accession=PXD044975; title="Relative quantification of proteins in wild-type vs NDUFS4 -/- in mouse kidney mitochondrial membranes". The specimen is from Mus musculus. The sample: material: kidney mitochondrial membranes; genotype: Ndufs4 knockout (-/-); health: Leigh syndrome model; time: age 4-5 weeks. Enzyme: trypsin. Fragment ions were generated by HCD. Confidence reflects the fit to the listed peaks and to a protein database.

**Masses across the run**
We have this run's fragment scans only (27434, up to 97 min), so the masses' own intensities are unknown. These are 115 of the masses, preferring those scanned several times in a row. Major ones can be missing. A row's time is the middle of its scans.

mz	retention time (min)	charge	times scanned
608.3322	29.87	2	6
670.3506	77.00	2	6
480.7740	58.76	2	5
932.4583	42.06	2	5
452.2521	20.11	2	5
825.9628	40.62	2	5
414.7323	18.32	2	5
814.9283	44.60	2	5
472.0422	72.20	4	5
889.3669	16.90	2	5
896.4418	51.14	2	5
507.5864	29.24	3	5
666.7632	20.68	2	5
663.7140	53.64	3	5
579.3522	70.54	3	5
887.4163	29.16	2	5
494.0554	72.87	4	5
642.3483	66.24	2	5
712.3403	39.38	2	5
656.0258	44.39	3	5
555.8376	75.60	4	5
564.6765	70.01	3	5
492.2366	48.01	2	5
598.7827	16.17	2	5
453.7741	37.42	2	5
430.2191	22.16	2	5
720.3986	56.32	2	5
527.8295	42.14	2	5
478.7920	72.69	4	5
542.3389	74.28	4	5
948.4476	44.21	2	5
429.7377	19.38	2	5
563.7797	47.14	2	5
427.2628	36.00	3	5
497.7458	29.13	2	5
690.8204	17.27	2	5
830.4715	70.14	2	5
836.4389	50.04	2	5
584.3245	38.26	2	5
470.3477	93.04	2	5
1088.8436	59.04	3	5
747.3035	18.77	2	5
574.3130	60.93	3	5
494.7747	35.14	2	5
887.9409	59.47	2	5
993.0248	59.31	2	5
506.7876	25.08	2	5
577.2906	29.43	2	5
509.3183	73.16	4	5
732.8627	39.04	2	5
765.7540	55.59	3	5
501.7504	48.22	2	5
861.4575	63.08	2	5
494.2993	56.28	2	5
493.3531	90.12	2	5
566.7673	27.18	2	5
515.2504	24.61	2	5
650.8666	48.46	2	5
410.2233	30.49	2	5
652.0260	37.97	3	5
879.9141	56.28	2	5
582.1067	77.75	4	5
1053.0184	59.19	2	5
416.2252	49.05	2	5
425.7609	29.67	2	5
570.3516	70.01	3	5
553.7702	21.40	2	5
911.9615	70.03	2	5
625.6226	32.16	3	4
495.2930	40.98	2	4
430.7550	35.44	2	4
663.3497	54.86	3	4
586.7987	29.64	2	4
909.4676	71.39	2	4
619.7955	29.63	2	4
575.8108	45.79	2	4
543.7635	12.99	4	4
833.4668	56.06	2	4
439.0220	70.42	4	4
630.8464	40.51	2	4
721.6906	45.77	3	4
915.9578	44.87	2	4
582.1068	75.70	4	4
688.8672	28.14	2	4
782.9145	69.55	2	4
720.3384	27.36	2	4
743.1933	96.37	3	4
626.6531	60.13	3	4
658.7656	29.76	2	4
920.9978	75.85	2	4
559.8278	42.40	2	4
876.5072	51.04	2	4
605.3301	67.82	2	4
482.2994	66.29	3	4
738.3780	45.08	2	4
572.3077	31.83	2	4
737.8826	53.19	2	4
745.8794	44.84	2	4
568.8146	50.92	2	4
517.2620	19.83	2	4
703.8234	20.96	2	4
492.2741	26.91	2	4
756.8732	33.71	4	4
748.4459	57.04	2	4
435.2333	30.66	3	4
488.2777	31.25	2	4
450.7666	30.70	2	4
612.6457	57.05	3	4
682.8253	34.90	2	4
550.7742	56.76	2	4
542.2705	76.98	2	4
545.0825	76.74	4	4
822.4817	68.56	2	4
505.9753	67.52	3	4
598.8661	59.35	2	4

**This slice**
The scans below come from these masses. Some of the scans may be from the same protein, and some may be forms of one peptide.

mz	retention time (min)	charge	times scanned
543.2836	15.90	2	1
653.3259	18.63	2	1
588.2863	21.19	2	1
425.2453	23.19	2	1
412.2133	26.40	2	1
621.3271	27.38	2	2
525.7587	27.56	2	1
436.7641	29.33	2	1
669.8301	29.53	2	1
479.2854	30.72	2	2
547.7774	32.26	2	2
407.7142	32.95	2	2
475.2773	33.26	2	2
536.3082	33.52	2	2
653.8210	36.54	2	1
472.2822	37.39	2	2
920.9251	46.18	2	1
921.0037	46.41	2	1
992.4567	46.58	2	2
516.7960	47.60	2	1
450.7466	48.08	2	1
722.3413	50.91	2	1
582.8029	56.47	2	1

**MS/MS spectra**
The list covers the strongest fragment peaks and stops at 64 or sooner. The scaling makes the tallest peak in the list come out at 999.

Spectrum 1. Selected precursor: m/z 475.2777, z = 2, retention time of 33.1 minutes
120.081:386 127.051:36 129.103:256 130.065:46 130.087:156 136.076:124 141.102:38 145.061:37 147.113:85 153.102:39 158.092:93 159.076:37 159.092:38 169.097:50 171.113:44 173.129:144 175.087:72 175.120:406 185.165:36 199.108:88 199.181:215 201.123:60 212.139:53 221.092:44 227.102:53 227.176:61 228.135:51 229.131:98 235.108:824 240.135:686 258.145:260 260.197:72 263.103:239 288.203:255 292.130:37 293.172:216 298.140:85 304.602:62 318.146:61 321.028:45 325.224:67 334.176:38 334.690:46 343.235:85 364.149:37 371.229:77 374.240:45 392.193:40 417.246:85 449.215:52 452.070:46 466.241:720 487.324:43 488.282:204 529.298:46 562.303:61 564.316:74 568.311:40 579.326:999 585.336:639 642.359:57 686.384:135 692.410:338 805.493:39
Annotation: immonium F (120.08), b2-H2O+ (127.05), b2+ (145.06), y1-NH3+ (158.09), y1+ (175.12), b3-H2O+ (240.14), b3+ (258.15), a4+ (343.24), b4+ (371.23), y4-NH3+ (562.30), y4+ (579.33), y5+ (692.41), y6+ (805.49)
Plausible peptides:
1) GSLLRTFR, probability 40%

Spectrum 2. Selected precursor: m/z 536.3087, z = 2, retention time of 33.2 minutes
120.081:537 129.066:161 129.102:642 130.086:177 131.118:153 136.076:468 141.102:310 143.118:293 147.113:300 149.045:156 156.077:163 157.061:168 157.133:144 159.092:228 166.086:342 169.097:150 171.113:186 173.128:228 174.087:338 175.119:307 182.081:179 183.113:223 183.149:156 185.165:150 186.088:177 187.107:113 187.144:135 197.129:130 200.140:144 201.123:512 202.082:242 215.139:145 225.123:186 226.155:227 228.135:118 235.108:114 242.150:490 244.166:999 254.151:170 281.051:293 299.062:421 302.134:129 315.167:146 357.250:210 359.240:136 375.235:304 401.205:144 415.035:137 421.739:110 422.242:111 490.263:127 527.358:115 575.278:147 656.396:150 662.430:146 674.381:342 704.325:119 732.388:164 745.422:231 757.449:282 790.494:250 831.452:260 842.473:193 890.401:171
Annotation: y1-H2O+ (129.10), y1-NH3+ (130.09), y1+ (147.11), a2+ (174.09), b2+ (202.08), y2-H2O+ (226.16), y2+ (244.17), b3+ (315.17), y3+ (357.25), y5+ (527.36), y6+ (656.40), y7+ (757.45)
Plausible peptides:
1) NSLTEAVLPK, probability 90%

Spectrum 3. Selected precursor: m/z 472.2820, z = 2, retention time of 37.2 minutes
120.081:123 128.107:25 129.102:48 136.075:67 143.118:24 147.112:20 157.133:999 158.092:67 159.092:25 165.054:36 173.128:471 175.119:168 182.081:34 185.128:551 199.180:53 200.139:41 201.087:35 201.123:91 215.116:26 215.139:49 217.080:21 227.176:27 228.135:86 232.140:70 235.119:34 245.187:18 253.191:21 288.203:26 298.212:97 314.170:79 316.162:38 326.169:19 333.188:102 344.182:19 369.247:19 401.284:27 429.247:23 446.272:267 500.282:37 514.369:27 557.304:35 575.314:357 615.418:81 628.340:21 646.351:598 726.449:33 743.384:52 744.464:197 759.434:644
Annotation: a2+ (157.13), y1-NH3+ (158.09), y1+ (175.12), b2+ (185.13), int IL-CO (199.18), int AE (201.09), y2-NH3+ (215.12), int LT (215.14), int IL (227.18), y2+ (232.14), b3+ (298.21), int LAE (314.17), y3-NH3+ (316.16), int ELT-H2O (326.17), y3+ (333.19), int ELT (344.18), b4+ (369.25), y4-NH3+ (429.25), y4+ (446.27), y5-H2O+ (557.30), y5+ (575.31), y6-H2O+ (628.34), y6+ (646.35), y7+ (759.43)
Plausible peptides:
1) AILAELTGR, probability 99%

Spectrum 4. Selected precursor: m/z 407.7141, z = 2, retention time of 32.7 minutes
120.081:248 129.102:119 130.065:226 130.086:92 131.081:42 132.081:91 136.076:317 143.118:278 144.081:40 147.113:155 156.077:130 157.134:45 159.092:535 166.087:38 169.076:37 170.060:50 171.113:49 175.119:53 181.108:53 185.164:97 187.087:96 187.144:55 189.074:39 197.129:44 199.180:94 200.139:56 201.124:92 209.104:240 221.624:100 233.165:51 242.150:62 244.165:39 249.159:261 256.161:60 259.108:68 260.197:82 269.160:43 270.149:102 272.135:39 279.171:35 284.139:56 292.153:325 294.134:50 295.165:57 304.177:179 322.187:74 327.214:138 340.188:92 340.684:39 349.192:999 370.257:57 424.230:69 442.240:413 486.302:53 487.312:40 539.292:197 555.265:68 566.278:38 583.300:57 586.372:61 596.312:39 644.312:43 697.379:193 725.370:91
Annotation: a2+ (143.12), immonium W (159.09), b2+ (171.11), b4++ (221.62), b5++ (270.15), b3+ (327.21), b4-H2O+ (424.23), b4+ (442.24), b5+ (539.29), int RDPW (555.27), y5+ (644.31), a6+ (697.38), b6+ (725.37)
Plausible peptides:
1) GLRDPWA, probability 90%

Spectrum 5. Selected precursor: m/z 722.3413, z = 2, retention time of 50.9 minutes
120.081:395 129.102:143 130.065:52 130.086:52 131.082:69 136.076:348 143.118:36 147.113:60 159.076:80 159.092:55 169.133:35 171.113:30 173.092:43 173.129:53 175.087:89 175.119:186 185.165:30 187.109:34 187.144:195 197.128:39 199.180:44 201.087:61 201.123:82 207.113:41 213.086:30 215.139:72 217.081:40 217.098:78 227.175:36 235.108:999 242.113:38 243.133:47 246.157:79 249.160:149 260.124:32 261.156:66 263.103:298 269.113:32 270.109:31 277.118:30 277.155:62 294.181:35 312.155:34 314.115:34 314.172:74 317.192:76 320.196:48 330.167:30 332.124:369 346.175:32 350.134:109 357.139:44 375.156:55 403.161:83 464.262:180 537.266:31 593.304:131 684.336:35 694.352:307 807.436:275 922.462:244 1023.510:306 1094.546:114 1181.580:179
Annotation: immonium F (120.08), int SA-CO (131.08), int SA (159.08), int AT (173.09), y1+ (175.12), int LT-CO (187.14), int LT-H2O (197.13), int LT (215.14), int TD (217.08), a2+ (235.11), int SAT-H2O (242.11), y2+ (246.16), int SAT (260.12), b2+ (263.10), int EF (277.12), int TDL-H2O (312.16), y3+ (317.19), int TDL (330.17), b3-H2O+ (332.12), b3+ (350.13), b4-H2O+ (403.16), y4+ (464.26), y5+ (593.30), y6+ (694.35), y7+ (807.44), y8+ (922.46), y9+ (1023.51), y10+ (1094.55), y11+ (1181.58)
Plausible peptides:
1) DFSATDLTEFAAR, probability 99%

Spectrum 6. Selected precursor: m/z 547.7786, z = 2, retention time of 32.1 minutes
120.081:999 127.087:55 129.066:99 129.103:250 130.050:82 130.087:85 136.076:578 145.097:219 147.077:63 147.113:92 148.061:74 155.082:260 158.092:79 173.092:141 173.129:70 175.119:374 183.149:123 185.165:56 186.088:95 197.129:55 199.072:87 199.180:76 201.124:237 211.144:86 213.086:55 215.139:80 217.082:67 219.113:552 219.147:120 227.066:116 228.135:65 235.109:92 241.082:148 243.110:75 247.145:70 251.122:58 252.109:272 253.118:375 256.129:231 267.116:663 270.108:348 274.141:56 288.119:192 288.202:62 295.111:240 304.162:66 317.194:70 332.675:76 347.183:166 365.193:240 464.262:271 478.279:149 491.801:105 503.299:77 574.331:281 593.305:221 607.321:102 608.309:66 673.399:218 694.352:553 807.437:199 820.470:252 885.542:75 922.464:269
Relative to scan 5, this peptide measures about 349.13 Da lighter. Recurring here: scan 5's y1+, y3+, y4+, y5+, y6+, y7+ and y8+.
Annotation: immonium F (120.08), a2+ (145.10), b2-H2O+ (155.08), y1-NH3+ (158.09), b2+ (173.09), y1+ (175.12), b3-H2O+ (270.11), b3+ (288.12), y3+ (317.19), y4+ (464.26), y5+ (593.31), y6+ (694.35), y7+ (807.44), y8+ (922.46)
Plausible peptides:
1) ATDLTEFAAR, probability 99%

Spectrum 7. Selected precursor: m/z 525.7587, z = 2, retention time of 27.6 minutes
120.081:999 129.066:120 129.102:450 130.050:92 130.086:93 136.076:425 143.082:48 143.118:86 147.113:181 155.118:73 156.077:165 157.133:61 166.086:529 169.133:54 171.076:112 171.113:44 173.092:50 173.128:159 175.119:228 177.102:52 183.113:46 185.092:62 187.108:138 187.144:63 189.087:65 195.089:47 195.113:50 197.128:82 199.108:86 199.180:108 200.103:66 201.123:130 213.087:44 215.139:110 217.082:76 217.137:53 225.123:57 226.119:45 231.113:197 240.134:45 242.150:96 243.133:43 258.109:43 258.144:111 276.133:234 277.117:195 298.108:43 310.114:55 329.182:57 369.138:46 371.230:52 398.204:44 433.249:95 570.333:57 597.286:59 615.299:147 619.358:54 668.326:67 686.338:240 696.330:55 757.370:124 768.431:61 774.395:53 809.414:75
Annotation: immonium F (120.08), y1+ (166.09), b2-H2O+ (240.13), int DAA (258.11), b2+ (258.14), y2-H2O+ (276.13), y2-NH3+ (277.12), b3+ (371.23), b5-H2O+ (597.29), b5+ (615.30), b6-H2O+ (668.33), b6+ (686.34), b7+ (757.37)
Plausible peptides:
1) KEIEDAAQF, probability 99%

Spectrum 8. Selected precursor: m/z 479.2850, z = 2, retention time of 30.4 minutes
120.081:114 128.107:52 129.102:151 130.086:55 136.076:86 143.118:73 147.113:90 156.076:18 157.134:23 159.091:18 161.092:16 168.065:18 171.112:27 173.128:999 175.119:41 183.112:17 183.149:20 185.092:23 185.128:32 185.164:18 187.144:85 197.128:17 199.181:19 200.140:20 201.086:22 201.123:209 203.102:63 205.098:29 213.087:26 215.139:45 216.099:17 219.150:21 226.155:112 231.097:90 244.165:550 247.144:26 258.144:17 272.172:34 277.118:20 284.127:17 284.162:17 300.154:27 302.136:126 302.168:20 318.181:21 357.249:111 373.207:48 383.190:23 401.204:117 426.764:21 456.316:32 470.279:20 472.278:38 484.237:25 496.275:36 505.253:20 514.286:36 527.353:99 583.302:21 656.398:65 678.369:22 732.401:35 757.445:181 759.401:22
Compared with scan 2, the neutral mass is about 114.05 Da lighter. Recurring here: that scan's y1+, y2+, y3+, y5+, y6+ and y7+. Shifted by that mass: that scan's b3+ to 201.12 (b2+ here).
Annotation: y1-H2O+ (129.10), y1-NH3+ (130.09), int AV-CO (143.12), y1+ (147.11), int AV (171.11), a2+ (173.13), b2-H2O+ (183.11), int LT-CO (187.14), int LT-H2O (197.13), int EA (201.09), b2+ (201.12), int TE-CO (203.10), int TE-H2O (213.09), int LT (215.14), y2-H2O+ (226.16), int TE (231.10), y2+ (244.17), b3-H2O+ (284.16), int EAV (300.15), int TEA (302.14), b3+ (302.17), y3+ (357.25), int TEAV (401.20), y8-H2O++ (426.76), y4+ (456.32), precursor-H2O++ (470.28), b5-H2O+ (484.24), y5+ (527.35), y6+ (656.40), y7+ (757.45)
Plausible peptides:
1) SLTEAVLPK, probability 99%

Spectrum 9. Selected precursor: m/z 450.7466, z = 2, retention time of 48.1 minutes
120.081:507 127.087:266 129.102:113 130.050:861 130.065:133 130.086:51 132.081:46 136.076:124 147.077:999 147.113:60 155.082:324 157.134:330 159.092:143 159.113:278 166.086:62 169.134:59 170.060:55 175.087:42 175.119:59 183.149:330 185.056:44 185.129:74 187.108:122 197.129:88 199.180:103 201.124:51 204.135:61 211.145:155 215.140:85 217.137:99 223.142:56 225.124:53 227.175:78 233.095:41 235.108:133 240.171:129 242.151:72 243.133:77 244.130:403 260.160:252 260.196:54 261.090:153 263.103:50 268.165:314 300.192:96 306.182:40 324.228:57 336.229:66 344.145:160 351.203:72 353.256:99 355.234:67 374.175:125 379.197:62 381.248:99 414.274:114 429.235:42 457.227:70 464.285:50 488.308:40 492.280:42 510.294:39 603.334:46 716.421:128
Annotation: a2+ (127.09), y1-NH3+ (130.05), y1+ (147.08), b2+ (155.08), a3+ (240.17), y2-H2O+ (242.15), y2-NH3+ (243.13), y2+ (260.16), b3+ (268.17), int PIL (324.23), a4+ (353.26), int LME (374.18), b4+ (381.25)
Plausible peptides:
1) GPILMELQ, probability 95%

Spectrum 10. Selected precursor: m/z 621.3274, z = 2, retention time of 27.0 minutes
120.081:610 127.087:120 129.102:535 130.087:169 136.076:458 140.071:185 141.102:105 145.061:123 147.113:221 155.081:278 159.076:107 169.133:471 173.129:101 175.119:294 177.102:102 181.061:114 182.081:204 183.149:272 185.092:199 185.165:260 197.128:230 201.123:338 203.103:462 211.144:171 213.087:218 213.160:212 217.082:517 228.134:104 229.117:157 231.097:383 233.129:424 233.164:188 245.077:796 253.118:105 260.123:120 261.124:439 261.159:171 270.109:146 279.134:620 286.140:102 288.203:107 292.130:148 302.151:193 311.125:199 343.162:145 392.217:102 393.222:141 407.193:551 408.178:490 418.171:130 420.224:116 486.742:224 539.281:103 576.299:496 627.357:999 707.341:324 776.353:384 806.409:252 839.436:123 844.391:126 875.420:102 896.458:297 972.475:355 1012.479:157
Annotation: a2+ (129.10), y1+ (175.12), y9++ (486.74), y7+ (776.35), y8+ (875.42), y9+ (972.48)
Plausible peptides:
1) VGIPVTDEAGQR, probability 80%

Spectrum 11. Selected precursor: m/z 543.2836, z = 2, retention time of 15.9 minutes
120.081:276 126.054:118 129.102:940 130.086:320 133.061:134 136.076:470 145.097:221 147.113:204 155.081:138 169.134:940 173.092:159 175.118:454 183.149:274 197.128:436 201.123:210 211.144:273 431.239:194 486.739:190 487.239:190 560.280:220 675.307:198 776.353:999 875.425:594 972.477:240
Annotation: int PV-CO (169.13), y1+ (175.12), a2+ (183.15), int PV (197.13), int VT (201.12), b2+ (211.14), y4+ (431.24), y9++ (486.74), y9++ 13C (487.24), y5+ (560.28), y6+ (675.31), y7+ (776.35), y8+ (875.43), y9+ (972.48)
Plausible peptides:
1) IPVTDEAGQR, probability 99%

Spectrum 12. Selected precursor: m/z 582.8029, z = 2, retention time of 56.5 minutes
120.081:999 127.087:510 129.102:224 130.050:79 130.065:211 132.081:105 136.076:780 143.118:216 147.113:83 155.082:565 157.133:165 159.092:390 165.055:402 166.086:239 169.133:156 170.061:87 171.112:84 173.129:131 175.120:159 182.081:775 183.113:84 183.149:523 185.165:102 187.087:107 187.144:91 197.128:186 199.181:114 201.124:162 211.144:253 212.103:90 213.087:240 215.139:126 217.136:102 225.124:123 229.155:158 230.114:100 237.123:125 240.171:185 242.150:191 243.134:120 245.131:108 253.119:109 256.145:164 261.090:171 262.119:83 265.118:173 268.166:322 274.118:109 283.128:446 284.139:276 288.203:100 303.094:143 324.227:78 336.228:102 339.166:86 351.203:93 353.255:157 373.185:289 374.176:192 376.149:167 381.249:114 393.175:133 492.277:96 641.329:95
Relative to scan 9, the neutral mass is about 264.11 Da heavier. The peaks in common include scan 9's b2+, b3+ and b4+.
Annotation: a2+ (127.09), immonium Y (136.08), b2+ (155.08), y1+ (182.08), a3+ (240.17), y2-H2O+ (265.12), b3+ (268.17), y2+ (283.13), int PIL (324.23), a4+ (353.26), int LME (374.18), b4+ (381.25), y3-H2O+ (393.18), b6+ (641.33)
Plausible peptides:
1) GPILMELQTY, probability 99%

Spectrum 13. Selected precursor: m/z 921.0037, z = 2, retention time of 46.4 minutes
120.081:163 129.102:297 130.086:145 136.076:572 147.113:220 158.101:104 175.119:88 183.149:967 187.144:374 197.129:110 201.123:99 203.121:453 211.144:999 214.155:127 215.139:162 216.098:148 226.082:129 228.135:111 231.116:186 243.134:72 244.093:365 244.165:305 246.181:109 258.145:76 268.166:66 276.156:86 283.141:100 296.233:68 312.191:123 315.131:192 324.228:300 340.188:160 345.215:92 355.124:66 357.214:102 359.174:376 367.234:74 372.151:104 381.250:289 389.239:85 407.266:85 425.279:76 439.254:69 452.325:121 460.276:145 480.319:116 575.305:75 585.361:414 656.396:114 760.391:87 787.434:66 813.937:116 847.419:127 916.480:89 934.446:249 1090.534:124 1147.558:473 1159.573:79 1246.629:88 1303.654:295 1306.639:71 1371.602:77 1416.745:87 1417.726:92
Annotation: y1-H2O+ (129.10), y1-NH3+ (130.09), y1+ (147.11), a2+ (187.14), b2-H2O+ (197.13), b2+ (215.14), y2-H2O+ (258.15), y2+ (276.16), b3+ (312.19), int QDA (315.13), int IPI (324.23), int GQDA (372.15), int PIIG (381.25), y3+ (389.24), b4-H2O+ (407.27), b4+ (425.28), y4+ (460.28), int PIIGV (480.32), y5+ (575.31), y7+ (760.39), y17++ (813.94), y8+ (847.42), y9+ (934.45), y11+ (1090.53), y12+ (1147.56), y13+ (1246.63), y14+ (1303.65), y15+ (1416.75)
Plausible peptides:
1) TIPIIGVGGVSSGQDALEK, probability 99%

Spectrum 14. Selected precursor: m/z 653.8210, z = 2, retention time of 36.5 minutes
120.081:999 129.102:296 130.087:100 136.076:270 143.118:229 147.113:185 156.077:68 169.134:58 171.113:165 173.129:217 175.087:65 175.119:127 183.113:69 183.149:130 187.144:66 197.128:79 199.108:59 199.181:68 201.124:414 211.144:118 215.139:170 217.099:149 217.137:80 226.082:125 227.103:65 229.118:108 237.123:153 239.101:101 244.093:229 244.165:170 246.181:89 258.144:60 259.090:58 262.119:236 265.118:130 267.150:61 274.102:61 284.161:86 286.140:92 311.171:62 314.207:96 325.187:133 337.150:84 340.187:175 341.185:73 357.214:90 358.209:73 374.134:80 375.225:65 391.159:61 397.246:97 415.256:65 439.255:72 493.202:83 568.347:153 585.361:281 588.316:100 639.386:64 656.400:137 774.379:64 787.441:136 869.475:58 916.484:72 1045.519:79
Annotation: immonium F (120.08), y1-H2O+ (129.10), y1-NH3+ (130.09), y1+ (147.11), y2+ (246.18), b2+ (262.12), int PIE (340.19), y3-H2O+ (357.21), b3-NH3+ (374.13), y3+ (375.23), b3+ (391.16), int PIEV (439.26), y5+ (585.36), y6+ (656.40), y7+ (787.44), y8+ (916.48), y9+ (1045.52)
Plausible peptides:
1) FNEEMAPIEVK, probability 99%

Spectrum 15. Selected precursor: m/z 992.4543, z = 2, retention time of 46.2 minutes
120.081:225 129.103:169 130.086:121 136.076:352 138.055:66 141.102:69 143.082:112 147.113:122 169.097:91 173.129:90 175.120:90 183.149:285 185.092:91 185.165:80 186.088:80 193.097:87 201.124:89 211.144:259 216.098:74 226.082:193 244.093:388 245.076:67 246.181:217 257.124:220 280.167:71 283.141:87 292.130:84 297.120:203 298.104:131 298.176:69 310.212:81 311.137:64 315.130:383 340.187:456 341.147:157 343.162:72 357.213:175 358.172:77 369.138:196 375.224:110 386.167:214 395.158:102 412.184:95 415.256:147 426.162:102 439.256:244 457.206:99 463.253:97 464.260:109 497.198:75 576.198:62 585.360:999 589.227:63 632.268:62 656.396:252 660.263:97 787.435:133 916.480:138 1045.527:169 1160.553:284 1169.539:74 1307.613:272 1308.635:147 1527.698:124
Against scan 14, this peptide measures about 677.27 Da heavier. The peaks in common include that scan's y1+, y2+, y3+, y5+, y6+, y7+, y8+ and y9+.
Annotation: immonium F (120.08), y1-H2O+ (129.10), y1-NH3+ (130.09), immonium Y (136.08), int AP-CO (141.10), b2+ (143.08), y1+ (147.11), int AP (169.10), int PI-CO (183.15), int AN (186.09), int PI (211.14), int NE-CO (216.10), int NE-H2O (226.08), int NE (244.09), int N[+0.9840]E (245.08), y2+ (246.18), b3+ (257.12), int AGY (292.13), int ANE-H2O (297.12), int YF (311.14), int ANE (315.13), int PIE (340.19), y3-H2O+ (357.21), a4+ (358.17), b4-NH3+ (369.14), y3+ (375.22), b4+ (386.17), int YFN[+0.9840] (426.16), int PIEV (439.26), b5+ (457.21), b6-NH3+ (497.20), y5+ (585.36), y6+ (656.40), b7-NH3+ (660.26), y7+ (787.44), y8+ (916.48), y9+ (1045.53), y10+ (1160.55), y11+ (1307.61), y13+ (1527.70)
Plausible peptides:
1) AANEAGYFN[+0.9840]EEMAPIEVK, probability 99%

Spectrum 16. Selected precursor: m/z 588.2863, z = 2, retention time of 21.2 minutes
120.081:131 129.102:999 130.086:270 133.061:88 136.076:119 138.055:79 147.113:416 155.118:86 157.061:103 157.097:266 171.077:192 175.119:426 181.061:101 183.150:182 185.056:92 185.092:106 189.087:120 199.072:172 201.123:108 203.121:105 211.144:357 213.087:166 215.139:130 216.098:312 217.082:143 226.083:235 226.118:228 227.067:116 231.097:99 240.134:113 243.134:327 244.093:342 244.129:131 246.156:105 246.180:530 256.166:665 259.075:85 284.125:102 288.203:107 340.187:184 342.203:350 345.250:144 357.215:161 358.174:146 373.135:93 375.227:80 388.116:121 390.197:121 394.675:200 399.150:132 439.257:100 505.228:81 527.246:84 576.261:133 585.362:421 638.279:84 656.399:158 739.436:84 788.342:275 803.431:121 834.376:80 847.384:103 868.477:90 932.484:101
Compared with scan 14, this peptide measures about 131.07 Da lighter. Recurring here: that scan's y1+, y2+, y3+, y5+ and y6+.
Annotation: y1-H2O+ (129.10), y1-NH3+ (130.09), y1+ (147.11), a2+ (216.10), b2-H2O+ (226.08), b2-NH3+ (227.07), b2+ (244.09), y2+ (246.18), int PIE (340.19), int IEV (342.20), y3-H2O+ (357.22), b3+ (373.14), y3+ (375.23), int PIEV (439.26), y5+ (585.36), y6+ (656.40), y7-CH4SO+ (739.44), y7+ (803.43), y8-CH4SO+ (868.48), y8+ (932.48)
Plausible peptides:
1) NEEM[+15.9949]APIEVK, probability 99%

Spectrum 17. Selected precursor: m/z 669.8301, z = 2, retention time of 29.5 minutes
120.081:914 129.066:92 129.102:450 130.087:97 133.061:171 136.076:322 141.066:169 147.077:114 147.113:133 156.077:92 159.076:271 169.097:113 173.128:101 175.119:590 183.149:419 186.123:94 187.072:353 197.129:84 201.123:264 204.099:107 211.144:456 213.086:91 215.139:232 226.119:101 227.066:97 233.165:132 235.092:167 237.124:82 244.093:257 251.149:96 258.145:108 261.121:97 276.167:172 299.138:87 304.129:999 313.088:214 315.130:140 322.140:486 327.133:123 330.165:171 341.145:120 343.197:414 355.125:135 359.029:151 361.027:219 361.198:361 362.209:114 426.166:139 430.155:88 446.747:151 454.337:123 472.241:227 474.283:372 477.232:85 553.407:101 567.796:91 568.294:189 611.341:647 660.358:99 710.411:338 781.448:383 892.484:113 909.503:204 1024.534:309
Annotation: a2+ (159.08), y1+ (175.12), b2+ (187.07), b3+ (315.13), y2+ (361.20), b4+ (430.16), y7-NH3++ (446.75), y3+ (474.28), y9-H2O++ (567.80), y4+ (611.34), y5+ (710.41), y6+ (781.45), y7-NH3+ (892.48), y7+ (909.50), y8+ (1024.53)
Plausible peptides:
1) GEQDQAVHLWR, probability 99%

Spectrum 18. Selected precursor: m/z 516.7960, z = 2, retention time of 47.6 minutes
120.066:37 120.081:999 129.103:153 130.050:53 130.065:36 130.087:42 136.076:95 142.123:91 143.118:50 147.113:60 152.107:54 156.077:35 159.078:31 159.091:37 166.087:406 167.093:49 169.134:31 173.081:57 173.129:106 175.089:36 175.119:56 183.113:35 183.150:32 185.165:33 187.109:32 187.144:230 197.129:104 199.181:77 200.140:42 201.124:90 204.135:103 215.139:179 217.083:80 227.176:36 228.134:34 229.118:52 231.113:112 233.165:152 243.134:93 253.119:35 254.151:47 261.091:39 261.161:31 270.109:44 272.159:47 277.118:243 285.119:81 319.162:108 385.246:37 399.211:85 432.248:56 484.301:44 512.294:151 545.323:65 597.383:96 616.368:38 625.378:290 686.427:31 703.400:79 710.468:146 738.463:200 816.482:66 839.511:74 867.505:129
Annotation: immonium F (120.08), y1+ (166.09), int LL-CO (199.18), int LE-CO (215.14), int LL (227.18), int LE (243.13), y2-H2O+ (277.12), b3+ (399.21), a4+ (484.30), b4+ (512.29), a5+ (597.38), y5-H2O+ (616.37), b5+ (625.38), a6+ (710.47), b6+ (738.46), a7+ (839.51), b7+ (867.51)
Plausible peptides:
1) RNQLLLEF, probability 95%

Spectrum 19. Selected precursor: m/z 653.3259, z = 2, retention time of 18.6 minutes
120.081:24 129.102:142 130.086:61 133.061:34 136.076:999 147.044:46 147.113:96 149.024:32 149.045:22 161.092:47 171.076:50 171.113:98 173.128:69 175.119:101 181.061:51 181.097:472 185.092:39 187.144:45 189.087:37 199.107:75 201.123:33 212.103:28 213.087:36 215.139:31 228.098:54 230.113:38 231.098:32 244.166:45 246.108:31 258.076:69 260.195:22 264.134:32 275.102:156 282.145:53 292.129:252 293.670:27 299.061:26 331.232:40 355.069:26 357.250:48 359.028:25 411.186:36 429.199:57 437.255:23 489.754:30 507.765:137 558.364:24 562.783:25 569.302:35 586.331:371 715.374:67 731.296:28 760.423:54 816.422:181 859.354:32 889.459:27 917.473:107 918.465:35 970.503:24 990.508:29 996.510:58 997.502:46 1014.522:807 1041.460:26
Annotation: immonium Y (136.08), int PT-CO (171.11), y1+ (175.12), int PT-H2O (181.10), int PT (199.11), int TE-H2O (213.09), int TE (231.10), a2+ (264.13), b2-NH3+ (275.10), b2+ (292.13), y5++ (293.67), int PTTE (429.20), y9++ (507.77), y5-NH3+ (569.30), y5+ (586.33), y6+ (715.37), y7+ (816.42), y8+ (917.47), y9-H2O+ (996.51), y9-NH3+ (997.50), y9+ (1014.52)
Plausible peptides:
1) YQPTTEPVSQR, probability 99%

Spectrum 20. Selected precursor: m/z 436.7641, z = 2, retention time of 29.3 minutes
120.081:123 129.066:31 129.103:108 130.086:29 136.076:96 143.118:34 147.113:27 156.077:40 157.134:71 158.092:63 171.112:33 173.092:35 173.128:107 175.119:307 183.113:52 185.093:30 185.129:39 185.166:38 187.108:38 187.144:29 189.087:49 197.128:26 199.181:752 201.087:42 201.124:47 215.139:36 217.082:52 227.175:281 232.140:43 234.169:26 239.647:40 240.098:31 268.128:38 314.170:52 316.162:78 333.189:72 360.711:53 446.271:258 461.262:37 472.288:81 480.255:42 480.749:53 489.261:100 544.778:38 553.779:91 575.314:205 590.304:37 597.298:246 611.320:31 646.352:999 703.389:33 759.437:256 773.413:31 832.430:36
Against scan 3, the neutral mass is about 71.04 Da lighter. The peaks in common include scan 3's y1+, y2+, y3+, y4+, y5+, y6+ and y7+. Moved by the same mass: that scan's b3+ to 227.18 (b2+ here).
Annotation: int LA-CO (157.13), y1-NH3+ (158.09), int AE-CO (173.09), y1+ (175.12), int LA (185.13), int LT-CO (187.14), int LT-H2O (197.13), a2+ (199.18), int AE (201.09), int LT (215.14), b2+ (227.18), y2+ (232.14), int LAE (314.17), y3-NH3+ (316.16), y3+ (333.19), y4+ (446.27), y5+ (575.31), y6+ (646.35), y7+ (759.44)
Plausible peptides:
1) ILAELTGR, probability 99%

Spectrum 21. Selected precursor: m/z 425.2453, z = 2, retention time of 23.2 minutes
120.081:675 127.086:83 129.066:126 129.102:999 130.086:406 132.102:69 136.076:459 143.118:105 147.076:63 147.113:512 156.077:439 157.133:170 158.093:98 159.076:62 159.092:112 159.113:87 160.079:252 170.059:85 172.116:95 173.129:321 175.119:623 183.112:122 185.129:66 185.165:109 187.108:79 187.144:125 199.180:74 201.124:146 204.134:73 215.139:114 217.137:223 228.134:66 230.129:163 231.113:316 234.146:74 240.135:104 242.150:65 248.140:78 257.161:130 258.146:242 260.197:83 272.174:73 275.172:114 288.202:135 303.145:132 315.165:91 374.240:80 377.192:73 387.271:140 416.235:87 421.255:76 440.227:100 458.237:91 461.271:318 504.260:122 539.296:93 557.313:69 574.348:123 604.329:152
Annotation: immonium F (120.08), y1-H2O+ (129.10), y1-NH3+ (130.09), y1+ (147.11), a2+ (248.14), y2-H2O+ (257.16), y2-NH3+ (258.15), y2+ (275.17), int SVQ (315.17), y3+ (374.24), precursor-H2O++ (416.24), b4-H2O+ (458.24), y4+ (461.27), b5-H2O+ (557.31)
Plausible peptides:
1) QFLSVQK, probability 99%

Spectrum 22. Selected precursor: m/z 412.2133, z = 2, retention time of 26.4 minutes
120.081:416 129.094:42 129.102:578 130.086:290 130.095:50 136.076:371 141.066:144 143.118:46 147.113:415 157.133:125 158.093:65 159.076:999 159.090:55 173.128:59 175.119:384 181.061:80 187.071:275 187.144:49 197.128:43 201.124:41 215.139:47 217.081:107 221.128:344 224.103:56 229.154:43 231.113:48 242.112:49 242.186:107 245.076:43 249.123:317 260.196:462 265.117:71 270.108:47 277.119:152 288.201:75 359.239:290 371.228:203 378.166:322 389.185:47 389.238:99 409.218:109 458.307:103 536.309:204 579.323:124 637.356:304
Annotation: immonium F (120.08), y1-H2O+ (129.10), y1-NH3+ (130.09), y1+ (147.11), a2+ (159.08), b2+ (187.07), int TF-CO (221.13), int TF-H2O (231.11), y2-H2O+ (242.19), int TF (249.12), y2+ (260.20), b3-H2O+ (270.11), int FE (277.12), y3-H2O+ (371.23), int TFE (378.17), y3+ (389.24), y4+ (536.31), y5+ (637.36)
Plausible peptides:
1) DATFEIK, probability 99%

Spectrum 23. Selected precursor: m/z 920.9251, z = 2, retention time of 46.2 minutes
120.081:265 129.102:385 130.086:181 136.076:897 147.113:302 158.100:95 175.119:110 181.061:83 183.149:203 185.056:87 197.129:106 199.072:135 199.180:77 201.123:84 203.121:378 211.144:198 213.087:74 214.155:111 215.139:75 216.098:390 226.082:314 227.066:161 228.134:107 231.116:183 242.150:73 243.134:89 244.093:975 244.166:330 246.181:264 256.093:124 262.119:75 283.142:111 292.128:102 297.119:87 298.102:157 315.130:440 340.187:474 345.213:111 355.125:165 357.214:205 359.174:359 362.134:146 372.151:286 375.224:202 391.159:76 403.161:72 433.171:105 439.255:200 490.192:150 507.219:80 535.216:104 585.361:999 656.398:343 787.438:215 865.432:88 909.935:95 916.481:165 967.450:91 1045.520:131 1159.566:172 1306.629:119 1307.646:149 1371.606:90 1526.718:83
Compared with scan 14, the neutral mass is about 534.21 Da heavier. Recurring here: scan 14's y1+, y2+, y3+, y5+, y6+, y7+, y8+ and y9+.
Annotation: immonium F (120.08), y1-H2O+ (129.10), y1-NH3+ (130.09), immonium Y (136.08), y1+ (147.11), int PI-CO (183.15), int PI (211.14), int IE-CO (215.14), a2+ (216.10), b2-H2O+ (226.08), b2-NH3+ (227.07), int IE (243.13), b2+ (244.09), y2+ (246.18), int FN (262.12), int AGY (292.13), b3-H2O+ (297.12), b3-NH3+ (298.10), b3+ (315.13), int PIE (340.19), b4-NH3+ (355.13), y3-H2O+ (357.21), b4+ (372.15), y3+ (375.22), int FNE (391.16), int PIEV (439.26), a5+ (507.22), b5+ (535.22), y5+ (585.36), y6+ (656.40), y7+ (787.44), y8+ (916.48), y9+ (1045.52), y10+ (1159.57), y11+ (1306.63), y13+ (1526.72)
Plausible peptides:
1) NEAGYFNEEMAPIEVK, probability 99%

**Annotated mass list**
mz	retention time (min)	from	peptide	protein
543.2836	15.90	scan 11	IPVTDEAGQR	Sfxn3
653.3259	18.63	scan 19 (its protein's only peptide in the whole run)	YQPTTEPVSQR	Cmtm4 (rests on one peptide)
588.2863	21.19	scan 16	NEEM[+15.9949]APIEVK	Acaa2
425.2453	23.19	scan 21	QFLSVQK	Acaa2
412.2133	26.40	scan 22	DATFEIK	Pdha1
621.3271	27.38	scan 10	VGIPVTDEAGQR (uncertain)	Sfxn3, if the peptide is right
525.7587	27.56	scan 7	KEIEDAAQF	Pdha1
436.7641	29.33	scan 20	ILAELTGR	Pdha1 (or a close relative)
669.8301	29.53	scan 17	GEQDQAVHLWR	Nipsnap1 (or a close relative)
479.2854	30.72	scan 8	SLTEAVLPK	Nipsnap1
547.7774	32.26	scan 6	ATDLTEFAAR	Acaa2
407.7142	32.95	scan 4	GLRDPWA	Ndufb3
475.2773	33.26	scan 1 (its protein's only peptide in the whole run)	GSLLRTFR (only a guess)	Mrps14, if the peptide is right (rests on one peptide)
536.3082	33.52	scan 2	NSLTEAVLPK	Nipsnap1
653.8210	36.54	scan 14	FNEEMAPIEVK	Acaa2
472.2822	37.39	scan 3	AILAELTGR	Pdha1
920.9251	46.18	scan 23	NEAGYFNEEMAPIEVK	Acaa2
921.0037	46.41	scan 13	TIPIIGVGGVSSGQDALEK	Dhodh
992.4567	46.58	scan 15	AANEAGYFN[+0.9840]EEMAPIEVK	Acaa2
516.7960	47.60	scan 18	RNQLLLEF	Nipsnap1
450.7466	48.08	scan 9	GPILMELQ	Pdha1
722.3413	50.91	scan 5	DFSATDLTEFAAR	Acaa2
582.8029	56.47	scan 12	GPILMELQTY	Pdha1

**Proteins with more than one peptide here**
- Scans 2, 8, 17 and 18: 4 peptides of Protein NipSnap homolog 1 (Nipsnap1, O55125). These scans cover residues 88-97, 117-127 and 163-170 of its 284 residues. 1 of the peptides could also come from a close relative.
- Scans 3, 7, 9, 12, 20 and 22: 6 peptides of Pyruvate dehydrogenase E1 component subunit alpha, somatic form, mitochondrial (Pdha1, P35486). These scans cover residues 33-39, 133-141, 278-287 and 344-352 of its 390 residues. 1 of the peptides could also come from a close relative.
- Scans 5, 6, 14, 15, 16, 21 and 23: 7 peptides of 3-ketoacyl-CoA thiolase, mitochondrial (Acaa2, Q8BWT1). These scans cover residues 26-38, 192-209 and 326-332 of its 397 residues.